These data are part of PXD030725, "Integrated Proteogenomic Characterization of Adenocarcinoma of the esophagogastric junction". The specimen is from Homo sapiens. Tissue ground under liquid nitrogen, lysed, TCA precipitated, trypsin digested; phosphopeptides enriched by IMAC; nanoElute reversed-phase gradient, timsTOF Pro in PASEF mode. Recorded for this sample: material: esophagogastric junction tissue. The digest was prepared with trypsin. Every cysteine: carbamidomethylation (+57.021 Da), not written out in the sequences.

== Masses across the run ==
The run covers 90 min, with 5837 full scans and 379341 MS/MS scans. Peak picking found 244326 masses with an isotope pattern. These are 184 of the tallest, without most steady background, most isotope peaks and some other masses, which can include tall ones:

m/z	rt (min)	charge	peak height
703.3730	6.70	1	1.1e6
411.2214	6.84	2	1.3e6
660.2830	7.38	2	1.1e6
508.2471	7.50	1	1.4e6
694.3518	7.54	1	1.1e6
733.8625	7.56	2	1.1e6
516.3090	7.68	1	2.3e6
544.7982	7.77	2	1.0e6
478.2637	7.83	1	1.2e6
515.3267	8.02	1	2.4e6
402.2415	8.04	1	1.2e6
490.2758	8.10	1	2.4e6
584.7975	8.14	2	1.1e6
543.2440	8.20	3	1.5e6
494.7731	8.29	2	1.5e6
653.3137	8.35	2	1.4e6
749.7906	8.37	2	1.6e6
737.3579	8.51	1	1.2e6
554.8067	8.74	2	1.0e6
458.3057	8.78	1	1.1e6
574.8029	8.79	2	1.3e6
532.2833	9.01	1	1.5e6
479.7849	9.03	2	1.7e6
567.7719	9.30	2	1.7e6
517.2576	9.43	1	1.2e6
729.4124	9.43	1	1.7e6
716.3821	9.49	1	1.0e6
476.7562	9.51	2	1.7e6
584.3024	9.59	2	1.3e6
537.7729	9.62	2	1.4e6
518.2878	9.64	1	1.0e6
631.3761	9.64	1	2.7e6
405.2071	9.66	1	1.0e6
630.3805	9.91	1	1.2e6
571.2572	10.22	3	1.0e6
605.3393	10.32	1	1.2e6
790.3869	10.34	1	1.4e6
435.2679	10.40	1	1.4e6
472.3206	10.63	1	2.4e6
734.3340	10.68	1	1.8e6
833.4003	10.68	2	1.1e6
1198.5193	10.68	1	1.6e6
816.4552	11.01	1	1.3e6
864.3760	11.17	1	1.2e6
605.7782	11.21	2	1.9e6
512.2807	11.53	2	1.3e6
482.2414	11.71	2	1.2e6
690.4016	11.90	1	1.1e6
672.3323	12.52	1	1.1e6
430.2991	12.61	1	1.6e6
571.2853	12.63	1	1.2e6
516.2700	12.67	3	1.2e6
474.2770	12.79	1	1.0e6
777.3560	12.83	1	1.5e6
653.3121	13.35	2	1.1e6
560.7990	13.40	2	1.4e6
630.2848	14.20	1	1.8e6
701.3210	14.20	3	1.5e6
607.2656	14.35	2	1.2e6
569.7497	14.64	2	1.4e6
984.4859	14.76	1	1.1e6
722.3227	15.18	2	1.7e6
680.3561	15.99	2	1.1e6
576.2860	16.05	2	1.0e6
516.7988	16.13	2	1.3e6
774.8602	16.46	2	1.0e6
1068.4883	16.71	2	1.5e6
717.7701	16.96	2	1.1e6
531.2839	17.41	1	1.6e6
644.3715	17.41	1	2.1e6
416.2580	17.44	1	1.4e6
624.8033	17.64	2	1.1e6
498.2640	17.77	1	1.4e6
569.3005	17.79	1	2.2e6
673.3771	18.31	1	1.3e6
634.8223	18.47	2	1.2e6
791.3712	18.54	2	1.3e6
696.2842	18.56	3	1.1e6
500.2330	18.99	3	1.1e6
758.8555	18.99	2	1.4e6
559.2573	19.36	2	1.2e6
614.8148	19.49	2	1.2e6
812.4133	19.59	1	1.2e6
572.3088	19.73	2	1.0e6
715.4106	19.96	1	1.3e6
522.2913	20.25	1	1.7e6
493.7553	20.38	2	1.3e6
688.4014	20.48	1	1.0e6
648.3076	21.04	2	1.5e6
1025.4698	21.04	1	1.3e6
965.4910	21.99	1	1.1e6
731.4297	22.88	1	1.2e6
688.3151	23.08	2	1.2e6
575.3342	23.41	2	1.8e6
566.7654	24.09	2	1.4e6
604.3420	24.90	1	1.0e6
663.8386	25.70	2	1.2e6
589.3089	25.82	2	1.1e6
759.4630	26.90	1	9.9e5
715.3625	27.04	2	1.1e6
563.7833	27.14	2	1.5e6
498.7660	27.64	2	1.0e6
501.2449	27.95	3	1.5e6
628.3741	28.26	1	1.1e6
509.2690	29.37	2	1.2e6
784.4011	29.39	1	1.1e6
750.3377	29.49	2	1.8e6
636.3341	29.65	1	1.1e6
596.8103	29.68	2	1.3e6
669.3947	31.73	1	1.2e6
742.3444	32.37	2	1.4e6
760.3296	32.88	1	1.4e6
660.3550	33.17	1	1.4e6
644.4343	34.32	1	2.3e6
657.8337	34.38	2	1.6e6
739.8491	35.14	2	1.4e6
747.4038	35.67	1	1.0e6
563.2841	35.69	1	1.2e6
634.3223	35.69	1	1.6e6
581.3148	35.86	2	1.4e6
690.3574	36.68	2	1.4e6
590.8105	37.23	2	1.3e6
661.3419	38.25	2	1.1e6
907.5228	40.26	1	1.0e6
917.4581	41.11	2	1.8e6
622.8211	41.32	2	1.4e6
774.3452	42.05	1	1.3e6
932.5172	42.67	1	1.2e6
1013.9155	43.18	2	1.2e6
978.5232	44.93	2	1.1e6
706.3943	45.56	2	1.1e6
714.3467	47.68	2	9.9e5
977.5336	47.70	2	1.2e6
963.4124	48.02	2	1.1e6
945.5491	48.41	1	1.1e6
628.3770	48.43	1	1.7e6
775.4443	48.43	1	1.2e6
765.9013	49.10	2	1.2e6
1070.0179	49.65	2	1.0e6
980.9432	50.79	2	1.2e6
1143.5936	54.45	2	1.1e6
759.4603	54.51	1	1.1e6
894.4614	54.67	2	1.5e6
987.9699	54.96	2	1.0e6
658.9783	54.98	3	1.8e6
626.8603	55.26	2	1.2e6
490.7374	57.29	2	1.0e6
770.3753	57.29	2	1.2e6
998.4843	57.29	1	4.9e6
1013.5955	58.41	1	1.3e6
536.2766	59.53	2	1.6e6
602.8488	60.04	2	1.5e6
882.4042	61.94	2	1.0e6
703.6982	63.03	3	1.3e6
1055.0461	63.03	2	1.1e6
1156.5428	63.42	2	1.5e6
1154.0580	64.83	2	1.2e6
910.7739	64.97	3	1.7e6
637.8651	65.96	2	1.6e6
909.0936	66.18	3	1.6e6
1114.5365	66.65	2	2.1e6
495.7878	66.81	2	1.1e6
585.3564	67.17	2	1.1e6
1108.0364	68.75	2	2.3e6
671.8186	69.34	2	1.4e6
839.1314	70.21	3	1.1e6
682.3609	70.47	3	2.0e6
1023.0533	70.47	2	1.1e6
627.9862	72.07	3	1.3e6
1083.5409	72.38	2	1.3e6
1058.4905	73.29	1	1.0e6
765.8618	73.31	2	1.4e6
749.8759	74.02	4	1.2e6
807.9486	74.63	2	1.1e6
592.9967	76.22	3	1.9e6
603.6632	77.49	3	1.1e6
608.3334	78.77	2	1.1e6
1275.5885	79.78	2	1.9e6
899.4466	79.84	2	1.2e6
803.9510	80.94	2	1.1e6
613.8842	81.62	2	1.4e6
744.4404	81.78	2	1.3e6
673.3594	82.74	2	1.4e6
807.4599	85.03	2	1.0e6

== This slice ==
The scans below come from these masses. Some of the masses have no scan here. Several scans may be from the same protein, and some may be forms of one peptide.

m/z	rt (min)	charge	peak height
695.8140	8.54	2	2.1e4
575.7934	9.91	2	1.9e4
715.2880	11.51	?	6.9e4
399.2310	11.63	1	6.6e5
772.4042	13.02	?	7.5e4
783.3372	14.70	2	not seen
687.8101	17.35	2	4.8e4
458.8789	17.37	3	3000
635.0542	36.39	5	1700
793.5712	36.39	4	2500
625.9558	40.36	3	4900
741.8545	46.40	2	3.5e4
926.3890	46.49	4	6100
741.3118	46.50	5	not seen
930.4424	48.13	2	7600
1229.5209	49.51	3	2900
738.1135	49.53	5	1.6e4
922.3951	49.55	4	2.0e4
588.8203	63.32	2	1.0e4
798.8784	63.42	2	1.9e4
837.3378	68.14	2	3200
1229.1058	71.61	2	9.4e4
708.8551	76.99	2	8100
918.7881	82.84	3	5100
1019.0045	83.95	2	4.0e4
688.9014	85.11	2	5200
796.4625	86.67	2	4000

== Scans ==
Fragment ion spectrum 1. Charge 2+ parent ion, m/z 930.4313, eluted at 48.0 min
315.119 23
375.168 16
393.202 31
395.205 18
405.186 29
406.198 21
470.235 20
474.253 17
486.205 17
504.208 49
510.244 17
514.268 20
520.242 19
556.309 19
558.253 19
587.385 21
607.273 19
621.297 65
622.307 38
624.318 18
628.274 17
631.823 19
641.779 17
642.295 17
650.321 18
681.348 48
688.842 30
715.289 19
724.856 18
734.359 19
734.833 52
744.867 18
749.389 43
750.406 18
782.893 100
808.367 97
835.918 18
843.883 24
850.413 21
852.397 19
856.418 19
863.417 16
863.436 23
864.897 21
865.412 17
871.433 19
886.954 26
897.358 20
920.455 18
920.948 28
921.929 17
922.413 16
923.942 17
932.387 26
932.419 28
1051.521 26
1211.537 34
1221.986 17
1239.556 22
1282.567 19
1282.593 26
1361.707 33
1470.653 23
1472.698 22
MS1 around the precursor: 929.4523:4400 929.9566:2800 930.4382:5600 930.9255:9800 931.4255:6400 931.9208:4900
Sequence: MLFWACSTNKPEGYR
How sure: confident
Source protein: FAS-associated factor 2 (FAF2, Q96CS3)
Fragment ions: y13^2 808.367, y5 621.297, y12^2 734.833, y6 749.389, y10 1211.537, y9 1051.521, y11 1282.593, y7 863.436, b10 1239.556, y14^2 864.897, y3 395.205, parent-NH3^2 921.929

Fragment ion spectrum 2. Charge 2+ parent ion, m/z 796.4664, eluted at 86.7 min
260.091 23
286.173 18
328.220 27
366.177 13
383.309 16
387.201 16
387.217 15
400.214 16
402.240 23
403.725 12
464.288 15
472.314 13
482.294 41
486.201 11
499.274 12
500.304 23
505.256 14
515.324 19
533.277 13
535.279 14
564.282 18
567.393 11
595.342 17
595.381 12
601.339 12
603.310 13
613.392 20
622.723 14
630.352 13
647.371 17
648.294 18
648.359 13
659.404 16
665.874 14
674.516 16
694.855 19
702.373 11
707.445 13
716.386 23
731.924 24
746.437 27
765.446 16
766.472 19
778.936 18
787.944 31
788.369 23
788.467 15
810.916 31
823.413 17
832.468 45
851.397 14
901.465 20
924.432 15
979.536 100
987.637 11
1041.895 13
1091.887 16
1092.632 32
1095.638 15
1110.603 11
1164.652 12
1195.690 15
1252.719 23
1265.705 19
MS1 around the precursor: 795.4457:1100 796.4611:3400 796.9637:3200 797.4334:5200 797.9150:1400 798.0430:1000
Sequence: ILTTALFSVLMLNR
How sure: probable
Source protein: UDP-galactose translocator (SLC35A2, P78381)
Fragment ions: y8 979.536, y7 832.468, b5-H2O 482.294, y9 1092.632, parent-NH3^2 787.944, b3 328.220, y3 402.240, b5 500.304, b6 613.392, int TAL 286.173, y4 533.277, b6-H2O 595.381

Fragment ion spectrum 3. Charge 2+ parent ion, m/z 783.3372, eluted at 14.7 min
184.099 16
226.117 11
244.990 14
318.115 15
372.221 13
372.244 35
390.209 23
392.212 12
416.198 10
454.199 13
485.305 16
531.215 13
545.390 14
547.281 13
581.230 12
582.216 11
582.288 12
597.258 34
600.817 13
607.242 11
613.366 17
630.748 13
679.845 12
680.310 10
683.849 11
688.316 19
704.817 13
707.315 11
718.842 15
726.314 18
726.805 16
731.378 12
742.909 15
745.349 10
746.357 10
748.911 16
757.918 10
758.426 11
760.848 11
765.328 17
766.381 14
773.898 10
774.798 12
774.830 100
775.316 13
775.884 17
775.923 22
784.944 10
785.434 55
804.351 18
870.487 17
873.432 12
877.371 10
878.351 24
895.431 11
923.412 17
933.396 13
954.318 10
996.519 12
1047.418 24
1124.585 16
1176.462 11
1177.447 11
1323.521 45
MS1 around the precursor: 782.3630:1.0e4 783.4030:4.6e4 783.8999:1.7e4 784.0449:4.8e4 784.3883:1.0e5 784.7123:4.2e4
Sequence: NKFEDEDSDDVPR
How sure: likely
Source protein: RNA-binding protein 25 (RBM25, P49756), if the peptide is right
Fragment ions: parent-NH3^2 774.830, y11 1323.521, y9 1047.418, b7 878.351, b3 390.209, y6 688.316, y12^2 726.314, b2-NH3 226.117, y10 1176.462

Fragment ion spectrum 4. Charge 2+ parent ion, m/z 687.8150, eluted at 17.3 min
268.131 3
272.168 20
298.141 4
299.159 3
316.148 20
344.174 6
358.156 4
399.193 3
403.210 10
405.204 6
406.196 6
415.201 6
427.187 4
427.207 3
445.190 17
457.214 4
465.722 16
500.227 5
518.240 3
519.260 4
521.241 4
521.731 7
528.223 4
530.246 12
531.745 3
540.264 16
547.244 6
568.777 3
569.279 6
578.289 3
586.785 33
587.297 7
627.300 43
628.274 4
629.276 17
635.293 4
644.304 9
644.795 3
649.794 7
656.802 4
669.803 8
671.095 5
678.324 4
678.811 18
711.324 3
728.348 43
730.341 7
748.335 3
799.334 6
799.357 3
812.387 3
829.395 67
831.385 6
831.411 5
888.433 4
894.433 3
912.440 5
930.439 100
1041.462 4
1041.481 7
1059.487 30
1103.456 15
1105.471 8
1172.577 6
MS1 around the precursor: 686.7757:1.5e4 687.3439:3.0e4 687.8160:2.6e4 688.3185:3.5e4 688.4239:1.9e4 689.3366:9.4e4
Sequence: SDLETTTSHMPR
How sure: confident
Source protein: Transforming growth factor beta-1-induced transcript 1 protein (TGFB1I1, O43294)
Fragment ions: y8 930.439, y7 829.395, y6 728.348, y5 627.300, y10^2 586.785, y9 1059.487, b3 316.148, y2 272.168, parent-H2O^2 678.811, b4 445.190, b6-H2O 629.276, y8^2 465.722, y4 540.264, b10 1103.456, y9^2 530.246, y3 403.210, y11^2 644.304, y9-H2O 1041.481, y9-NH3^2 521.731, y10 1172.577, y7^2 415.201, y7-H2O^2 406.196, y8-H2O 912.440, y9-H2O^2 521.241, b3-H2O 298.141, int DLE 358.156, b5-H2O 528.223, y11-H2O^2 635.293, b4-H2O 427.187, y8-NH3^2 457.214, b7 748.335, y6-NH3 711.324

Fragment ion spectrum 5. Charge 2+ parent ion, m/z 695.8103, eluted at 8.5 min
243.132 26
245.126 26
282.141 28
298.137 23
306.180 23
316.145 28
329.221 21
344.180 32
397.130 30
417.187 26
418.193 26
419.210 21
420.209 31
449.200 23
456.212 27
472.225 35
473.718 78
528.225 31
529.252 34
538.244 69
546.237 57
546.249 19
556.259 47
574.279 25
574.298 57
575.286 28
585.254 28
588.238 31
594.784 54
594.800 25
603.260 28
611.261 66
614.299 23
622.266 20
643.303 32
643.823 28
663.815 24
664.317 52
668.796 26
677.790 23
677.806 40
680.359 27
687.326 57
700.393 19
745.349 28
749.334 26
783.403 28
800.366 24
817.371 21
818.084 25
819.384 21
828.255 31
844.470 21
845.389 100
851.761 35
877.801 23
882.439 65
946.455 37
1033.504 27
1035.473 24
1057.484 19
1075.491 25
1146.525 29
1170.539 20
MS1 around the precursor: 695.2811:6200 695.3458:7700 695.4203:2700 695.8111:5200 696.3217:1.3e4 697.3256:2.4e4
Compared with scan 4, the neutral mass is about 15.99 Da heavier. Recurring here: scan 4's b3. Shifted by that mass, divided by the ion's charge: scan 4's y3 to 419.210, y4 to 556.259, y5 to 643.303, y7 to 845.389, y8^2 to 473.718.
Sequence: SDLETTTSHM(ox)PR
How sure: probable
Lower-ranked matches: SDLETTTSHMP(ox)R, unlikely
The fragments leave the site open.
Source protein: Transforming growth factor beta-1-induced transcript 1 protein (TGFB1I1, O43294)
Fragment ions, assuming the first: y7 845.389, y8^2 473.718, y9^2 538.244, y8-CH4SO 882.439, b5 546.237, y10^2 594.784, y4 556.259, y8 946.455, int LET 344.180, y5 643.303, b5-H2O 528.225, b3 316.145, y9 1075.491, parent-CH4SO^2 663.815, b3-H2O 298.137, y3 419.210, b8-H2O 817.371, y10-H2O 1170.539, y9-H2O 1057.484

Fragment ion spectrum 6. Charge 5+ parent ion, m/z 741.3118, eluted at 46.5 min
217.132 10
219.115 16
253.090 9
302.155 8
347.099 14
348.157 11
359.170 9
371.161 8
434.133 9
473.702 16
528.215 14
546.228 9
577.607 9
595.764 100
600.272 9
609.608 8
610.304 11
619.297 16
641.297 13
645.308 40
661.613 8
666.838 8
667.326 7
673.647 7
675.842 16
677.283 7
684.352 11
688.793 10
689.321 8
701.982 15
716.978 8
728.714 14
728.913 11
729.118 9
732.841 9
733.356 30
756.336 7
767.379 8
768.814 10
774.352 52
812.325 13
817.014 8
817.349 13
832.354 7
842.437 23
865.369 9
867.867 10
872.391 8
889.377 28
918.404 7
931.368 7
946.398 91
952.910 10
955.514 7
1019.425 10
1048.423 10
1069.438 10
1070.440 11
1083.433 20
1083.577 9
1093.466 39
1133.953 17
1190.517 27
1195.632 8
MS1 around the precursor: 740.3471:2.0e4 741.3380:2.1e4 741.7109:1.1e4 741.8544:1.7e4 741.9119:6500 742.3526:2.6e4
Sequence: M(ox)VTALGTHWHPEHFCCVSCGEPFGDEGFHER
How sure: probable
Source protein: Transforming growth factor beta-1-induced transcript 1 protein (TGFB1I1, O43294)
Fragment ions: y10^2 595.764, y8 946.398, y6 774.352, y5 645.308, y9 1093.466, y7 889.377, y10 1190.517, a2 219.115, y8^2 473.702, int CGE 347.099, y14^2 812.325, b3 348.157, y12^2 688.793, y13^2 768.814, int SCGE 434.133, y6-H2O 756.336

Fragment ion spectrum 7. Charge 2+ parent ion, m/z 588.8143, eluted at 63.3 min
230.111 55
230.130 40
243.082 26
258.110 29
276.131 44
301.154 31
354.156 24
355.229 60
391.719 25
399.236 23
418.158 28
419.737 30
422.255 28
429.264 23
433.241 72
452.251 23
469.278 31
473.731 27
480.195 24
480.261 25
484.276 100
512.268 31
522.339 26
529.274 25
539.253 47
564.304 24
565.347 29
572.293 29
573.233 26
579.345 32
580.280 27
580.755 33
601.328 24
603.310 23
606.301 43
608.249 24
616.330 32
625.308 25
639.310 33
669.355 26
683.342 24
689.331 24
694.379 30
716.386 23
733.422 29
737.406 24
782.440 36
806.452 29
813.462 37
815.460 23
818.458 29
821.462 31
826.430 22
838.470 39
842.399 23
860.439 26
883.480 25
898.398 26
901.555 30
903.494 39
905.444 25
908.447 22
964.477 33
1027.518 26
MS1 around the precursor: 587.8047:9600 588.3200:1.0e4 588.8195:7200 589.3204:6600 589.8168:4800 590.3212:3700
Sequence: LLQELNATQF
How sure: confident
Source protein: Transforming growth factor beta-1-induced transcript 1 protein (TGFB1I1, O43294)
Fragment ions: b4 484.276, b3 355.229, y2-H2O 276.131, b7 782.440, b5-H2O 579.345, b6-NH3 694.379, y5 580.280, b8 883.480

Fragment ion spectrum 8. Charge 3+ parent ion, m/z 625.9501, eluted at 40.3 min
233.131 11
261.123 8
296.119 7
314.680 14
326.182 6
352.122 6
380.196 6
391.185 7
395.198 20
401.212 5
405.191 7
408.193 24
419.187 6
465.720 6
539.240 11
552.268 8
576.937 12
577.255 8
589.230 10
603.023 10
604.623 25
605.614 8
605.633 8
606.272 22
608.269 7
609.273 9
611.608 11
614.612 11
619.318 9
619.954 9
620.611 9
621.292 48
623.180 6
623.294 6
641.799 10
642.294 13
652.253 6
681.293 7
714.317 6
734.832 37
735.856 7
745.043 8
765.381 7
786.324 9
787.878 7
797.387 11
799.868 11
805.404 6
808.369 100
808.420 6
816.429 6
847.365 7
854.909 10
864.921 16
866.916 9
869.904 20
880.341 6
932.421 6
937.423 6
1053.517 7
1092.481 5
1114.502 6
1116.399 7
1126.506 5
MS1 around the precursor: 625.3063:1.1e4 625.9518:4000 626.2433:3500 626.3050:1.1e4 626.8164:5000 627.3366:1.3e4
Relative to scan 1, the neutral mass is about 15.98 Da heavier. Shared peaks include scan 1's y3, y5, y12^2 and y13^2.
Sequence: M(ox)LFWACSTNKPEGYR
How sure: confident
Source protein: FAS-associated factor 2 (FAF2, Q96CS3)
Fragment ions: y13^2 808.369, y5 621.292, y12^2 734.832, parent-CH4SO^3 604.623, b3 408.193, y10^2 606.272, y3 395.198, y14^2 864.921, y14^3 576.937, a2 233.131, y13-NH3^2 799.868, y11^2 641.799, parent-H2O^3 619.954, b2 261.123, int FWA 405.191, a3 380.196

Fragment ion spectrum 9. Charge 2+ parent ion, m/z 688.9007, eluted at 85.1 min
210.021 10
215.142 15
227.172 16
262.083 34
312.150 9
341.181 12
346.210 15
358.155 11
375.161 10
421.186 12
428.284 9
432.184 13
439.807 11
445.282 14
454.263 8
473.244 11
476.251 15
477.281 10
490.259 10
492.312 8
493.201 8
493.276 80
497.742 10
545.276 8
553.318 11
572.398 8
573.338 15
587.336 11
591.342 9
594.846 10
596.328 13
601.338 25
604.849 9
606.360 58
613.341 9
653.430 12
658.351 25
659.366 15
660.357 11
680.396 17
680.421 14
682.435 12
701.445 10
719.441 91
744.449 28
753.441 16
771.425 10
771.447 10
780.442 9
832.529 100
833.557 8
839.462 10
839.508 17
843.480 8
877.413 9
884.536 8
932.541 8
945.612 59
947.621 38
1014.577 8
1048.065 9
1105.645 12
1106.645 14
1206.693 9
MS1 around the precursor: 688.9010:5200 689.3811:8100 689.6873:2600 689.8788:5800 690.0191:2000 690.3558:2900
Sequence: GLTCLLLLFAQK
How sure: confident
Source protein: UDP-galactose translocator (SLC35A2, P78381)
Fragment ions: y7 832.529, y6 719.441, y4 493.276, y8 945.612, y5 606.360, b6 658.351, parent-NH3^2 680.396, b7-H2O 753.441, y3 346.210, y4-NH3 476.251, int LLFA 445.282, y9+i 1106.645, b4 432.184, y9 1105.645, y9^2 553.318, b7 771.447, y10-H2O^2 594.846, y10 1206.693, b8 884.536, b5 545.276

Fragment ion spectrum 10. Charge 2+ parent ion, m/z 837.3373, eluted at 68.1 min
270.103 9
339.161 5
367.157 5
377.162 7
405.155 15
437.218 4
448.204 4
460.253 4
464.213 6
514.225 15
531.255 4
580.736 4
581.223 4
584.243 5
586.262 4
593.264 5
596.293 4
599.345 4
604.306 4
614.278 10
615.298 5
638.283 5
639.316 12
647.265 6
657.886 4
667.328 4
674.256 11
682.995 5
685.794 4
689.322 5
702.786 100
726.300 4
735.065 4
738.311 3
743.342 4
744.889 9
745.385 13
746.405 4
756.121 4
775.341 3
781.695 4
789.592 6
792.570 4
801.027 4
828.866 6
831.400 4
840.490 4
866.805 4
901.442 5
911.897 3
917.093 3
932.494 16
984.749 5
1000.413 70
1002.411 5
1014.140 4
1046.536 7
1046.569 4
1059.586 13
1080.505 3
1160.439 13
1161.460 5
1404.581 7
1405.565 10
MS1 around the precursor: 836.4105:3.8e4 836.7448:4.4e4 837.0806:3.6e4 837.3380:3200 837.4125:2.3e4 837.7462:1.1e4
Sequence: (+26)-DGAPFCPECYFER
How sure: unlikely
Source protein: Transforming growth factor beta-1-induced transcript 1 protein (TGFB1I1, O43294), if the peptide is right
Fragment ions: y10^2 702.786, y7 1000.413, int PFC 405.155, b5 514.225, y8 1160.439, b6 674.256, y4 614.278, b3 270.103, y10 1404.581, a4 339.161, b4 367.157, y8^2 580.736, y11^2 738.311

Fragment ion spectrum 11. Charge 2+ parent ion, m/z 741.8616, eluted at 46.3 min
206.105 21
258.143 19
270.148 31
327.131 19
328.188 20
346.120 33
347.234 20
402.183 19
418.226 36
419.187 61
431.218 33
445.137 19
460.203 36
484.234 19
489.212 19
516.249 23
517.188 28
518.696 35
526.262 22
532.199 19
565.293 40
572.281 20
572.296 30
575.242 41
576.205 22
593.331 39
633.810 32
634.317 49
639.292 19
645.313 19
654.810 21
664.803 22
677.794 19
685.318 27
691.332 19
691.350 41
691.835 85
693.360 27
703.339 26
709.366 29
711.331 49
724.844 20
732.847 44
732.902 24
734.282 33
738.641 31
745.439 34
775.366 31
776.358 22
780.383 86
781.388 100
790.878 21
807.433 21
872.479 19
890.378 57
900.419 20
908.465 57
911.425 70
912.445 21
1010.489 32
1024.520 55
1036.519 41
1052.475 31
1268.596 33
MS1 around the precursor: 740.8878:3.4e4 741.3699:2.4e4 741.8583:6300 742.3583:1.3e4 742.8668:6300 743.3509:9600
Sequence: ITDEIMSQFPSSK
How sure: confident
Source protein: Transforming growth factor beta-1-induced transcript 1 protein (TGFB1I1, O43294)
Fragment ions: y7 780.383, y8 911.425, y9 1024.520, parent-H2O^2 732.847, y5 565.293, y4 418.226, y11 1268.596, b5 572.296, y6 693.360, y12^2 685.318, b6 703.339, b8-H2O 900.419

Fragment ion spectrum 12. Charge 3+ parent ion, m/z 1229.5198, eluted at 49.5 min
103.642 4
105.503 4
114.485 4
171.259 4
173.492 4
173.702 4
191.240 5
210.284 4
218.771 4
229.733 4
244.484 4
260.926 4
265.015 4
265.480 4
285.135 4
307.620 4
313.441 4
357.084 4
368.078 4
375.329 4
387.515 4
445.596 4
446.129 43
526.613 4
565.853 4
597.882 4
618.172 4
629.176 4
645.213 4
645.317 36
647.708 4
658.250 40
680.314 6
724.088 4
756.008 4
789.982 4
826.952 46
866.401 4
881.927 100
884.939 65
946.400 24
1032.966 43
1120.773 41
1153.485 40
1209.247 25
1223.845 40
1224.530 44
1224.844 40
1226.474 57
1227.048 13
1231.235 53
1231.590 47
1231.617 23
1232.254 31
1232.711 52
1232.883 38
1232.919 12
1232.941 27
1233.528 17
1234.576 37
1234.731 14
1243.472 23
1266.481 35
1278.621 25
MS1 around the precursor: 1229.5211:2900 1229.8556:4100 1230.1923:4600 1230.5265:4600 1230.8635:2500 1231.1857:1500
Sequence: MVTALGTHWHPEHFCCVSCGEPFGDEGFHER
How sure: possible
Source protein: Transforming growth factor beta-1-induced transcript 1 protein (TGFB1I1, O43294), if the peptide is right
Fragment ions: parent-NH3^3 1223.845, y5 645.317, y8 946.400, b11 1231.617

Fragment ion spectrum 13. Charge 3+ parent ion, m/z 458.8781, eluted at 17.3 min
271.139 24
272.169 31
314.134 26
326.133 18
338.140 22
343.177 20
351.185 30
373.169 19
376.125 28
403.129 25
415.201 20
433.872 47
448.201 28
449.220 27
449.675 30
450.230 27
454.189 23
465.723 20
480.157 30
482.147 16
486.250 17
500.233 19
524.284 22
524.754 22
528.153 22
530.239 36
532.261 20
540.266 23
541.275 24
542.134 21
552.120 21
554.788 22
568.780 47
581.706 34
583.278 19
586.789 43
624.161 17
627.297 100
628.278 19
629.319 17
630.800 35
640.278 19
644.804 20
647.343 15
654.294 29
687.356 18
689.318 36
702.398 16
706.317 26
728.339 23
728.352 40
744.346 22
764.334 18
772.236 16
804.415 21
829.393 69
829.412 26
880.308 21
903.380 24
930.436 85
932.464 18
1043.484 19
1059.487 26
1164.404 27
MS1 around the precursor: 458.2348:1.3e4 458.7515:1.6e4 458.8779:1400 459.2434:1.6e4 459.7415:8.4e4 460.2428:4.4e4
The same neutral mass as scan 4, at another charge and at about the same time. Recurring here: that scan's y6, y7, y7^2, y8, y8^2, y9, y9^2 and y10^2.
Sequence: SDLETTTSHMPR
How sure: confident
Source protein: Transforming growth factor beta-1-induced transcript 1 protein (TGFB1I1, O43294)
Fragment ions: y5 627.297, y8 930.436, y7 829.393, y10^2 586.789, y6 728.352, y9^2 530.239, y2 272.169, y9 1059.487, y4 540.266, y8^2 465.723, y7^2 415.201

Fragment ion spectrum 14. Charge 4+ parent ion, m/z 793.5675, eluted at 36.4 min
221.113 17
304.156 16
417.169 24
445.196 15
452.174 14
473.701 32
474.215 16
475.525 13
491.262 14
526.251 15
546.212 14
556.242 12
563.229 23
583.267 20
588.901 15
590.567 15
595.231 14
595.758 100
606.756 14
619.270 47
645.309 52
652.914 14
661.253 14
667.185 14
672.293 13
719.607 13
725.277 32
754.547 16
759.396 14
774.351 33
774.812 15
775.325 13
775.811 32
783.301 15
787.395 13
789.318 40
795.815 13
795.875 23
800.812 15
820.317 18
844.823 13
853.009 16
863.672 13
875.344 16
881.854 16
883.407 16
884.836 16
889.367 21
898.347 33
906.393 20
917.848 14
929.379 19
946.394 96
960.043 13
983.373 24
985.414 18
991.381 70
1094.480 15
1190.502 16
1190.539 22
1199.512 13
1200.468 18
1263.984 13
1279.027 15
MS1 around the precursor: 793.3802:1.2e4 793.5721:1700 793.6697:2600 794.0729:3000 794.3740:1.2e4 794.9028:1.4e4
Relative to scan 6, this peptide measures about 531.28 Da lighter. The peaks in common include scan 6's y5, y6, y7, y8, y8^2, y10 and y10^2.
Sequence: GTHWHPEHFCCVSCGEPFGDEGFHER
How sure: probable
Source protein: Transforming growth factor beta-1-induced transcript 1 protein (TGFB1I1, O43294)
Fragment ions: y10^2 595.758, y8 946.394, b16^2 991.381, y5 645.309, b5 619.270, parent-NH3^4 789.318, b14^2 898.347, y6 774.351, b11^2 725.277, y8^2 473.701, y10 1190.539, y7 889.367, y8-NH3 929.379, y3^2 221.113, y2 304.156, b12^2 774.812, y7^2 445.196, b15-H2O^2 917.848, b16^3 661.253, b21^2 1263.984, b9-H2O^2 556.242

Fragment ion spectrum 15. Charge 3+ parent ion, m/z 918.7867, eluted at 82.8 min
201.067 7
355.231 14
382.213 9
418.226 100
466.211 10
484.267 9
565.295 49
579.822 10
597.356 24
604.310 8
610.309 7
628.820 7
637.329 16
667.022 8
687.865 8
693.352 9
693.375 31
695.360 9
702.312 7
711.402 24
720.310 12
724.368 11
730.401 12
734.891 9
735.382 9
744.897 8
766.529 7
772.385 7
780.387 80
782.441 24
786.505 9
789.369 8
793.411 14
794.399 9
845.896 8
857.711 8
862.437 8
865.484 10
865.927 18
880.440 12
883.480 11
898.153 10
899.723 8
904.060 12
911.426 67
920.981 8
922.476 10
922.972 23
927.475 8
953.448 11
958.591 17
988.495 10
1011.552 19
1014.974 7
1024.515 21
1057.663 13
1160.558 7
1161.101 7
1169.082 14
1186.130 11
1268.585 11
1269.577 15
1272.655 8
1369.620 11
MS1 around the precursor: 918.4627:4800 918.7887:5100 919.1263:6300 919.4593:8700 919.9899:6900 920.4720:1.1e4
Compared with scan 11, this peptide measures about 1271.63 Da heavier. The peaks in common include that scan's y4, y5, y6, y7, y8, y9 and y11.
Sequence: LLQELNATQFNITDEIMSQFPSSK
How sure: confident
Source protein: Transforming growth factor beta-1-induced transcript 1 protein (TGFB1I1, O43294)
Fragment ions: y4 418.226, y7 780.387, y8 911.426, y5 565.295, b7 782.441, b6 711.402, b5 597.356, y9 1024.515, b9 1011.552, b3 355.231, b8 883.480, y12 1369.620, y11 1268.585, b8-H2O 865.484, y6 693.352, b4 484.267, b11 1272.655

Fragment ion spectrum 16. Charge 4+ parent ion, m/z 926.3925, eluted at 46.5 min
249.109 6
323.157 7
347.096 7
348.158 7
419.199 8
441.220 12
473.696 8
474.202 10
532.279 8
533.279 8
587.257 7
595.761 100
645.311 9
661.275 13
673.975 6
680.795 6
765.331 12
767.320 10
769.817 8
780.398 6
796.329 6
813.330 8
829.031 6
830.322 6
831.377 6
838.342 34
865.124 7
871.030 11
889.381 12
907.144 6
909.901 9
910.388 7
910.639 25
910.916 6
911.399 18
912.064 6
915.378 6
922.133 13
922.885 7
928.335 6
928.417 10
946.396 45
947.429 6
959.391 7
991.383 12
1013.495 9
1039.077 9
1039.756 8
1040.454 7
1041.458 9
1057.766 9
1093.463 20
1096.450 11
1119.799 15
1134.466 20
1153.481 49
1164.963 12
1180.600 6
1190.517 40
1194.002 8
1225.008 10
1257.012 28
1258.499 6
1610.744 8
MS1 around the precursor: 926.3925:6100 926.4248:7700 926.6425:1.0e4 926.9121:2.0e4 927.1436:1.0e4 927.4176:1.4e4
Same neutral mass as scan 6, in a different charge state and at about the same time. Shared peaks include that scan's b3, y5, y7, y8, y8^2, y9, y10 and y10^2.
Sequence: M(ox)VTALGTHWHPEHFCCVSCGEPFGDEGFHER
How sure: probable
Source protein: Transforming growth factor beta-1-induced transcript 1 protein (TGFB1I1, O43294)
Fragment ions: y10^2 595.761, y8 946.396, y10 1190.517, b21^3 838.342, b21^2 1257.012, parent-CH4SO^4+i 910.639, y9 1093.463, parent-NH3^4 922.133, y7 889.381, y3 441.220, y5 645.311, y26^3 1057.766, b27^3 1039.077, b9 1013.495, y8^2 473.696, b4 419.199, b5 532.279, y10-NH3^2 587.257, y23^3 959.391, b3 348.158, parent-CH4SO^4 910.388, b17^2 1040.454, y5^2 323.157, b15^2 910.916

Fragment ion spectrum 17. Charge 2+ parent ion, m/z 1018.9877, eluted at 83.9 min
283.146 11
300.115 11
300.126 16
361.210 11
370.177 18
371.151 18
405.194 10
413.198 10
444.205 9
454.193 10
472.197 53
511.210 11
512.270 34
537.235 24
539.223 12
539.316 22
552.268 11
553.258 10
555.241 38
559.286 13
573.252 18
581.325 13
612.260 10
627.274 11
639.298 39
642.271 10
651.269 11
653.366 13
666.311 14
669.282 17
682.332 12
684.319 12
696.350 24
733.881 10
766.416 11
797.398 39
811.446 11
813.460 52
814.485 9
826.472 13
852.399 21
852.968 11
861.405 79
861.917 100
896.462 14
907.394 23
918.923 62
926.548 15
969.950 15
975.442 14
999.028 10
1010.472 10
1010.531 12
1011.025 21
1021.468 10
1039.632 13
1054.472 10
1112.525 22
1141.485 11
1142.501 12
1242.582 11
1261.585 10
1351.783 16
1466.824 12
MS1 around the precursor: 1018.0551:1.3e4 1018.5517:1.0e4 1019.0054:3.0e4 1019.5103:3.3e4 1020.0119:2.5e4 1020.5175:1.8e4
Sequence: VTDPVGDIVSFMHSFEEK
How sure: confident
Source protein: FAS-associated factor 2 (FAF2, Q96CS3)
Fragment ions: y15^2 861.405, y16^2 918.923, b8 797.398, y5 639.298, b5 512.270, y7 907.394, y15-H2O^2 852.399, b7-H2O 666.311, b9 896.462, int PVGDIV 581.325, b7 684.319, y4 552.268, y9 1141.485, y8 1054.472, parent-NH3^2 1010.472, b4 413.198, y3 405.194

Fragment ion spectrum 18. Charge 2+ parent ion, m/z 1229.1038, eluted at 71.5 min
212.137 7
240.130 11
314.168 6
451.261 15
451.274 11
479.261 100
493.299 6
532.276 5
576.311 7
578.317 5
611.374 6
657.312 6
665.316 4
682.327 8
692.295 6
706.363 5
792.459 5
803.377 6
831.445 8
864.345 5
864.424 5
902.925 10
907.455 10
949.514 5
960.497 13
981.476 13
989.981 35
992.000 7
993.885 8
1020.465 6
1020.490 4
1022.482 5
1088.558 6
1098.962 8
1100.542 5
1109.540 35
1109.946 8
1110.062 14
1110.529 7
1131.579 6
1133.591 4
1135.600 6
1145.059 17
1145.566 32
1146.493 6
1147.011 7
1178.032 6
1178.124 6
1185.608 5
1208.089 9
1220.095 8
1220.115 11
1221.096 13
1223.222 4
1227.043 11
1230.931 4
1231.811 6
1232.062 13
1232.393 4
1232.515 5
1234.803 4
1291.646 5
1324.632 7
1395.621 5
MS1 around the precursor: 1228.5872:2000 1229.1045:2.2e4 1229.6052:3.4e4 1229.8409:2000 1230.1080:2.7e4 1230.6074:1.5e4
Sequence: PAAPAAPPFSSSSGVLGTGLCELDR
How sure: probable
Source protein: Transforming growth factor beta-1-induced transcript 1 protein (TGFB1I1, O43294)
Fragment ions: b6 479.261, y22^2 1109.540, y19^2 989.981, y23^2+i 1145.566, y23^2 1145.059, y19-NH3^2 981.476, b3 240.130, b10 907.455, parent-H2O^2 1220.095, b7 576.311, b15 1324.632, a3 212.137, y5 692.295, y4 532.276, y22-H2O^2 1100.542, y9 1020.490

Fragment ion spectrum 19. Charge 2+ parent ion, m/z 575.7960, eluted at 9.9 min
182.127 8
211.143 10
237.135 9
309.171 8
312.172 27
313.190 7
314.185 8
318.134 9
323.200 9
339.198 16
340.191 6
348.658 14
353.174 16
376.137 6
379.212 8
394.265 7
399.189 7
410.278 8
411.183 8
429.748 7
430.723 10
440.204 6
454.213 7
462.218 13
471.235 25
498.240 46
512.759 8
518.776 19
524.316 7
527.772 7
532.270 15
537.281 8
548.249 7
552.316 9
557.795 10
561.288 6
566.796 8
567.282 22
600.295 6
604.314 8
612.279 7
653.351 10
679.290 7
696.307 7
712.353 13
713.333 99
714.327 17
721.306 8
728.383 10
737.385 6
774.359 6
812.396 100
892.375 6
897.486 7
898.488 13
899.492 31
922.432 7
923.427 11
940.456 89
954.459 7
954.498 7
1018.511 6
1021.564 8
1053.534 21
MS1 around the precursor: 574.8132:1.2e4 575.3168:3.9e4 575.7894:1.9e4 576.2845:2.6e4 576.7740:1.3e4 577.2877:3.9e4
Sequence: PLQVNTADHR
How sure: confident
Source protein: FAS-associated factor 2 (FAF2, Q96CS3)
Fragment ions: y7 812.396, y6 713.333, y8 940.456, y4 498.240, parent-NH3^2 567.282, y9 1053.534, b3 339.198, y6-NH3^2 348.658, y8-NH3^2 462.218, y8-NH3 923.427, b2 211.143, b6 653.351, b5 552.316, parent-H2O^2 566.796, a5 524.316, y6-NH3 696.307, y8-H2O 922.432

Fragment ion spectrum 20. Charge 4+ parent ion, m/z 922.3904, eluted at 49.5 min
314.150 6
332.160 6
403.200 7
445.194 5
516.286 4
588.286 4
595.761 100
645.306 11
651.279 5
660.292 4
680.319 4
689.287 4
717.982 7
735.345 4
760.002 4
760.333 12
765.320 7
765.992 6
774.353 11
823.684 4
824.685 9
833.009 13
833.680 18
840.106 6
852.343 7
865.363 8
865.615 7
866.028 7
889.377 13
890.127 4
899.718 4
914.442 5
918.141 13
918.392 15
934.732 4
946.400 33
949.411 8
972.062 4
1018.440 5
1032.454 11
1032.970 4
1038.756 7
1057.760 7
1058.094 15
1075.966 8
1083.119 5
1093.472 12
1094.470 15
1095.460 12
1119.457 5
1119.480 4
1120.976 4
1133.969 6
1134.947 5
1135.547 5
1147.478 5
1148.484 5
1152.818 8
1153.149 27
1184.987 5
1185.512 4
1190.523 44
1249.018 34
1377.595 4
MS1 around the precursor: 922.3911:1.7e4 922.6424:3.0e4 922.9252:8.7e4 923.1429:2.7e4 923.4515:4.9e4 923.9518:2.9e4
Compared with scan 6, the neutral mass is about 15.99 Da lighter. Recurring here: that scan's y5, y6, y7, y8, y9, y10 and y10^2. Moved by the same mass: scan 6's b3 to 332.160.
Sequence: MVTALGTHWHPEHFCCVSCGEPFGDEGFHER
How sure: confident
Source protein: Transforming growth factor beta-1-induced transcript 1 protein (TGFB1I1, O43294)
Fragment ions: y10^2 595.761, y10 1190.523, b21^2 1249.018, y8 946.400, y29^3+i 1153.149, y26^3+i 1058.094, parent-NH3^4+i 918.392, y9+i 1094.470, parent-NH3^4 918.141, y7 889.377, b21^3 833.009, y9 1093.472, y27^3 1095.460, y6 774.353, b17^2 1032.454, y5 645.306, b22^3 865.363, y29^3 1152.818, b18^2 1075.966, y25^3 1038.756, y26^3 1057.760, b4 403.200, b3 332.160, b3-H2O 314.150, y11-H2O^2 651.279, y7^2 445.194, y4 588.286, y11^2 660.292, b5 516.286

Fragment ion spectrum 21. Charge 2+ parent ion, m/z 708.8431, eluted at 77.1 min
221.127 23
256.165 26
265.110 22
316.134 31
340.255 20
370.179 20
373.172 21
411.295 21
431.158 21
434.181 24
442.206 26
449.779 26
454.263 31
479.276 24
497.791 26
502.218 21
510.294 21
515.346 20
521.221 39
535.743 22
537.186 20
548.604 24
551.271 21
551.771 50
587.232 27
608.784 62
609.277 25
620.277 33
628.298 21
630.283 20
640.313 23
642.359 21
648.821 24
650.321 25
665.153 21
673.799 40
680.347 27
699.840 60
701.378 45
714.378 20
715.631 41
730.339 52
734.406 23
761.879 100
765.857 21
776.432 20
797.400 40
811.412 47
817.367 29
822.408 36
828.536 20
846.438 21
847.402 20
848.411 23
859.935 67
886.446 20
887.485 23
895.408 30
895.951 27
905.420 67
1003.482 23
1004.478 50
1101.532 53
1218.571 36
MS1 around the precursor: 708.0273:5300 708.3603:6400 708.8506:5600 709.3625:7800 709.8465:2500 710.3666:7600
Against scan 17, the neutral mass is about 620.29 Da lighter. Recurring here: that scan's b8. Shifted by that mass, divided by the ion's charge: that scan's y8 to 434.181 (y3 here), y15^2 to 551.271 (y10^2 here), y16^2 to 608.784 (y11^2 here).
Sequence: VTDPVGDIVSFMH
How sure: confident
Source protein: FAS-associated factor 2 (FAF2, Q96CS3)
Fragment ions: y8 905.420, y11^2 608.784, parent-H2O^2 699.840, y10 1101.532, y9 1004.478, b8 797.400, y4 521.221, y5 620.277, y3 434.181, y7 848.411, y10^2 551.271

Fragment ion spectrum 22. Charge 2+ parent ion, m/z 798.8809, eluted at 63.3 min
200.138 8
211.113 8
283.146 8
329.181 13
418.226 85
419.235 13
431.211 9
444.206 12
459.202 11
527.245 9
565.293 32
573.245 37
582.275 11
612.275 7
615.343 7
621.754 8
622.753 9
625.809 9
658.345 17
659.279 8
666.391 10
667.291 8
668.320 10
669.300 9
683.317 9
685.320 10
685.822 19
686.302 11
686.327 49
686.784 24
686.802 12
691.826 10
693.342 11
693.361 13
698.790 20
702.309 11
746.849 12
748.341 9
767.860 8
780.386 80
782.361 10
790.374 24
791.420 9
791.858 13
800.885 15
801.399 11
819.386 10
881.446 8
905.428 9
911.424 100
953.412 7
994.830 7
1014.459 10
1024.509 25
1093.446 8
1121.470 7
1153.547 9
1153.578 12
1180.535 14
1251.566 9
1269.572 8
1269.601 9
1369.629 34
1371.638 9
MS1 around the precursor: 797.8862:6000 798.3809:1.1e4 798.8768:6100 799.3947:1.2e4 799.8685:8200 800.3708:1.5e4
Compared with scan 11, this peptide measures about 114.04 Da heavier. Shared peaks include that scan's y4, y5, y6, y7, y8, y9 and y12^2. Shifted by that mass: that scan's b5 to 686.327 (b6 here).
Sequence: NITDEIMSQFPSSK
How sure: confident
Source protein: Transforming growth factor beta-1-induced transcript 1 protein (TGFB1I1, O43294)
Fragment ions: y8 911.424, y4 418.226, y7 780.386, b6 686.327, b5 573.245, y12 1369.629, y5 565.293, y9 1024.509, parent-NH3^2 790.374, y6 693.361, b3 329.181, b4 444.206, int ITDE 459.202, b9-H2O 1014.459, y12^2 685.320, b6-H2O 668.320, y11-NH3 1251.566, y10 1153.547, b6-NH3 669.300, a2 200.138

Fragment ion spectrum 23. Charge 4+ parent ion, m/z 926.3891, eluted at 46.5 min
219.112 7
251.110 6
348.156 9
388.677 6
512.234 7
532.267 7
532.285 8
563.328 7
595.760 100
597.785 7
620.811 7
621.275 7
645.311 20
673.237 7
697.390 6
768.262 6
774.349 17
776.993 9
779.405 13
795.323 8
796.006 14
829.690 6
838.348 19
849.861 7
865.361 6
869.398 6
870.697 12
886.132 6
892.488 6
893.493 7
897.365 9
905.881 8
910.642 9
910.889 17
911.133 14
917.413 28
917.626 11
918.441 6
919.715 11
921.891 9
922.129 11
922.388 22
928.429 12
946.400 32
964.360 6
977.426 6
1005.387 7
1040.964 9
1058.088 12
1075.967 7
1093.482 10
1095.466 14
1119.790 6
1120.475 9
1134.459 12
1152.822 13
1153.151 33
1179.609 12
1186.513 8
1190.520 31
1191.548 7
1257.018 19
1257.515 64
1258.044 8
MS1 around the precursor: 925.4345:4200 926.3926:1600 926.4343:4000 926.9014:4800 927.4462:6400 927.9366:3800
The same neutral mass as scan 6, in a different charge state and at about the same time. Shared peaks include scan 6's b3, y5, y6, y8, y9, y10 and y10^2.
Sequence: M(ox)VTALGTHWHPEHFCCVSCGEPFGDEGFHER
How sure: probable
Source protein: Transforming growth factor beta-1-induced transcript 1 protein (TGFB1I1, O43294)
Fragment ions: y10^2 595.760, y29^3+i 1153.151, y8 946.400, y10 1190.520, y5 645.311, b21^3 838.348, b21^2 1257.018, b15^2 910.889, y6 774.349, y27^3 1095.466, y29^3 1152.822, b22^3 870.697, b23^3 919.715, parent-NH3^4 922.129, y9 1093.482, b3 348.156, parent-H2O^4 921.891, y22^3 897.365, b20^3 795.323, b5 532.285, a2 219.112
Likely interfering peptide: NQGDEEGTEIDTLQFR, charge 2, m/z 926.42; its peaks: y4 563.328, b6 673.237, y6 779.405, y7 892.488

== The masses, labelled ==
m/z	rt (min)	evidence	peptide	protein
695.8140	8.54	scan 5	SDLETTTSHM(ox)PR (site uncertain)	TGFB1I1
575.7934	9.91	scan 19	PLQVNTADHR	FAF2
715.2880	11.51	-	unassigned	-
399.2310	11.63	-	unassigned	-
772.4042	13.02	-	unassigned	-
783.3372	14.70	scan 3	NKFEDEDSDDVPR (uncertain)	RBM25, if the peptide is right
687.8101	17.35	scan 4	SDLETTTSHMPR	TGFB1I1
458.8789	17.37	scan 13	SDLETTTSHMPR	TGFB1I1
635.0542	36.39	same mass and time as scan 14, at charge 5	GTHWHPEHFCCVSCGEPFGDEGFHER	TGFB1I1
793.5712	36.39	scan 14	GTHWHPEHFCCVSCGEPFGDEGFHER	TGFB1I1
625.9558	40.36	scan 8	M(ox)LFWACSTNKPEGYR	FAF2
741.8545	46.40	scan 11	ITDEIMSQFPSSK	TGFB1I1
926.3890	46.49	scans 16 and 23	M(ox)VTALGTHWHPEHFCCVSCGEPFGDEGFHER	TGFB1I1
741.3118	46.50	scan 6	M(ox)VTALGTHWHPEHFCCVSCGEPFGDEGFHER	TGFB1I1
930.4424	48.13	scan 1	MLFWACSTNKPEGYR	FAF2
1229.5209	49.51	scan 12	MVTALGTHWHPEHFCCVSCGEPFGDEGFHER (uncertain)	TGFB1I1, if the peptide is right
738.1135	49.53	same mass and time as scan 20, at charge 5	MVTALGTHWHPEHFCCVSCGEPFGDEGFHER	TGFB1I1
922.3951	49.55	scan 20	MVTALGTHWHPEHFCCVSCGEPFGDEGFHER	TGFB1I1
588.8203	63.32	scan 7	LLQELNATQF	TGFB1I1
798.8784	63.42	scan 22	NITDEIMSQFPSSK	TGFB1I1
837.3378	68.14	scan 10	(+26)-DGAPFCPECYFER (only a guess)	TGFB1I1, if the peptide is right
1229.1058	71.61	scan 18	PAAPAAPPFSSSSGVLGTGLCELDR	TGFB1I1
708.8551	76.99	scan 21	VTDPVGDIVSFMH	FAF2
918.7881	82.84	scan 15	LLQELNATQFNITDEIMSQFPSSK	TGFB1I1
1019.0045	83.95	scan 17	VTDPVGDIVSFMHSFEEK	FAF2
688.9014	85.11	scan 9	GLTCLLLLFAQK	SLC35A2
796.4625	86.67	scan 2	ILTTALFSVLMLNR	SLC35A2

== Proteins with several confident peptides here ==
- Scans 1, 8, 17, 19 and 21: 4 peptides of FAS-associated factor 2 (FAF2, Q96CS3). These scans cover residues 68-77, 129-146 and 206-220 of its 445 residues.
- Scans 2 and 9: 2 peptides of UDP-galactose translocator (SLC35A2, P78381). These scans cover residues 79-90 and 149-162 of its 396 residues.
- Scans 4, 5, 6, 7, 11, 13, 14, 15, 16, 18, 20, 22 and 23: 8 peptides of Transforming growth factor beta-1-induced transcript 1 protein (TGFB1I1, O43294). These scans cover residues 9-20, 71-119 and 298-328 of its 461 residues. Scans 10 and 12 may belong here too.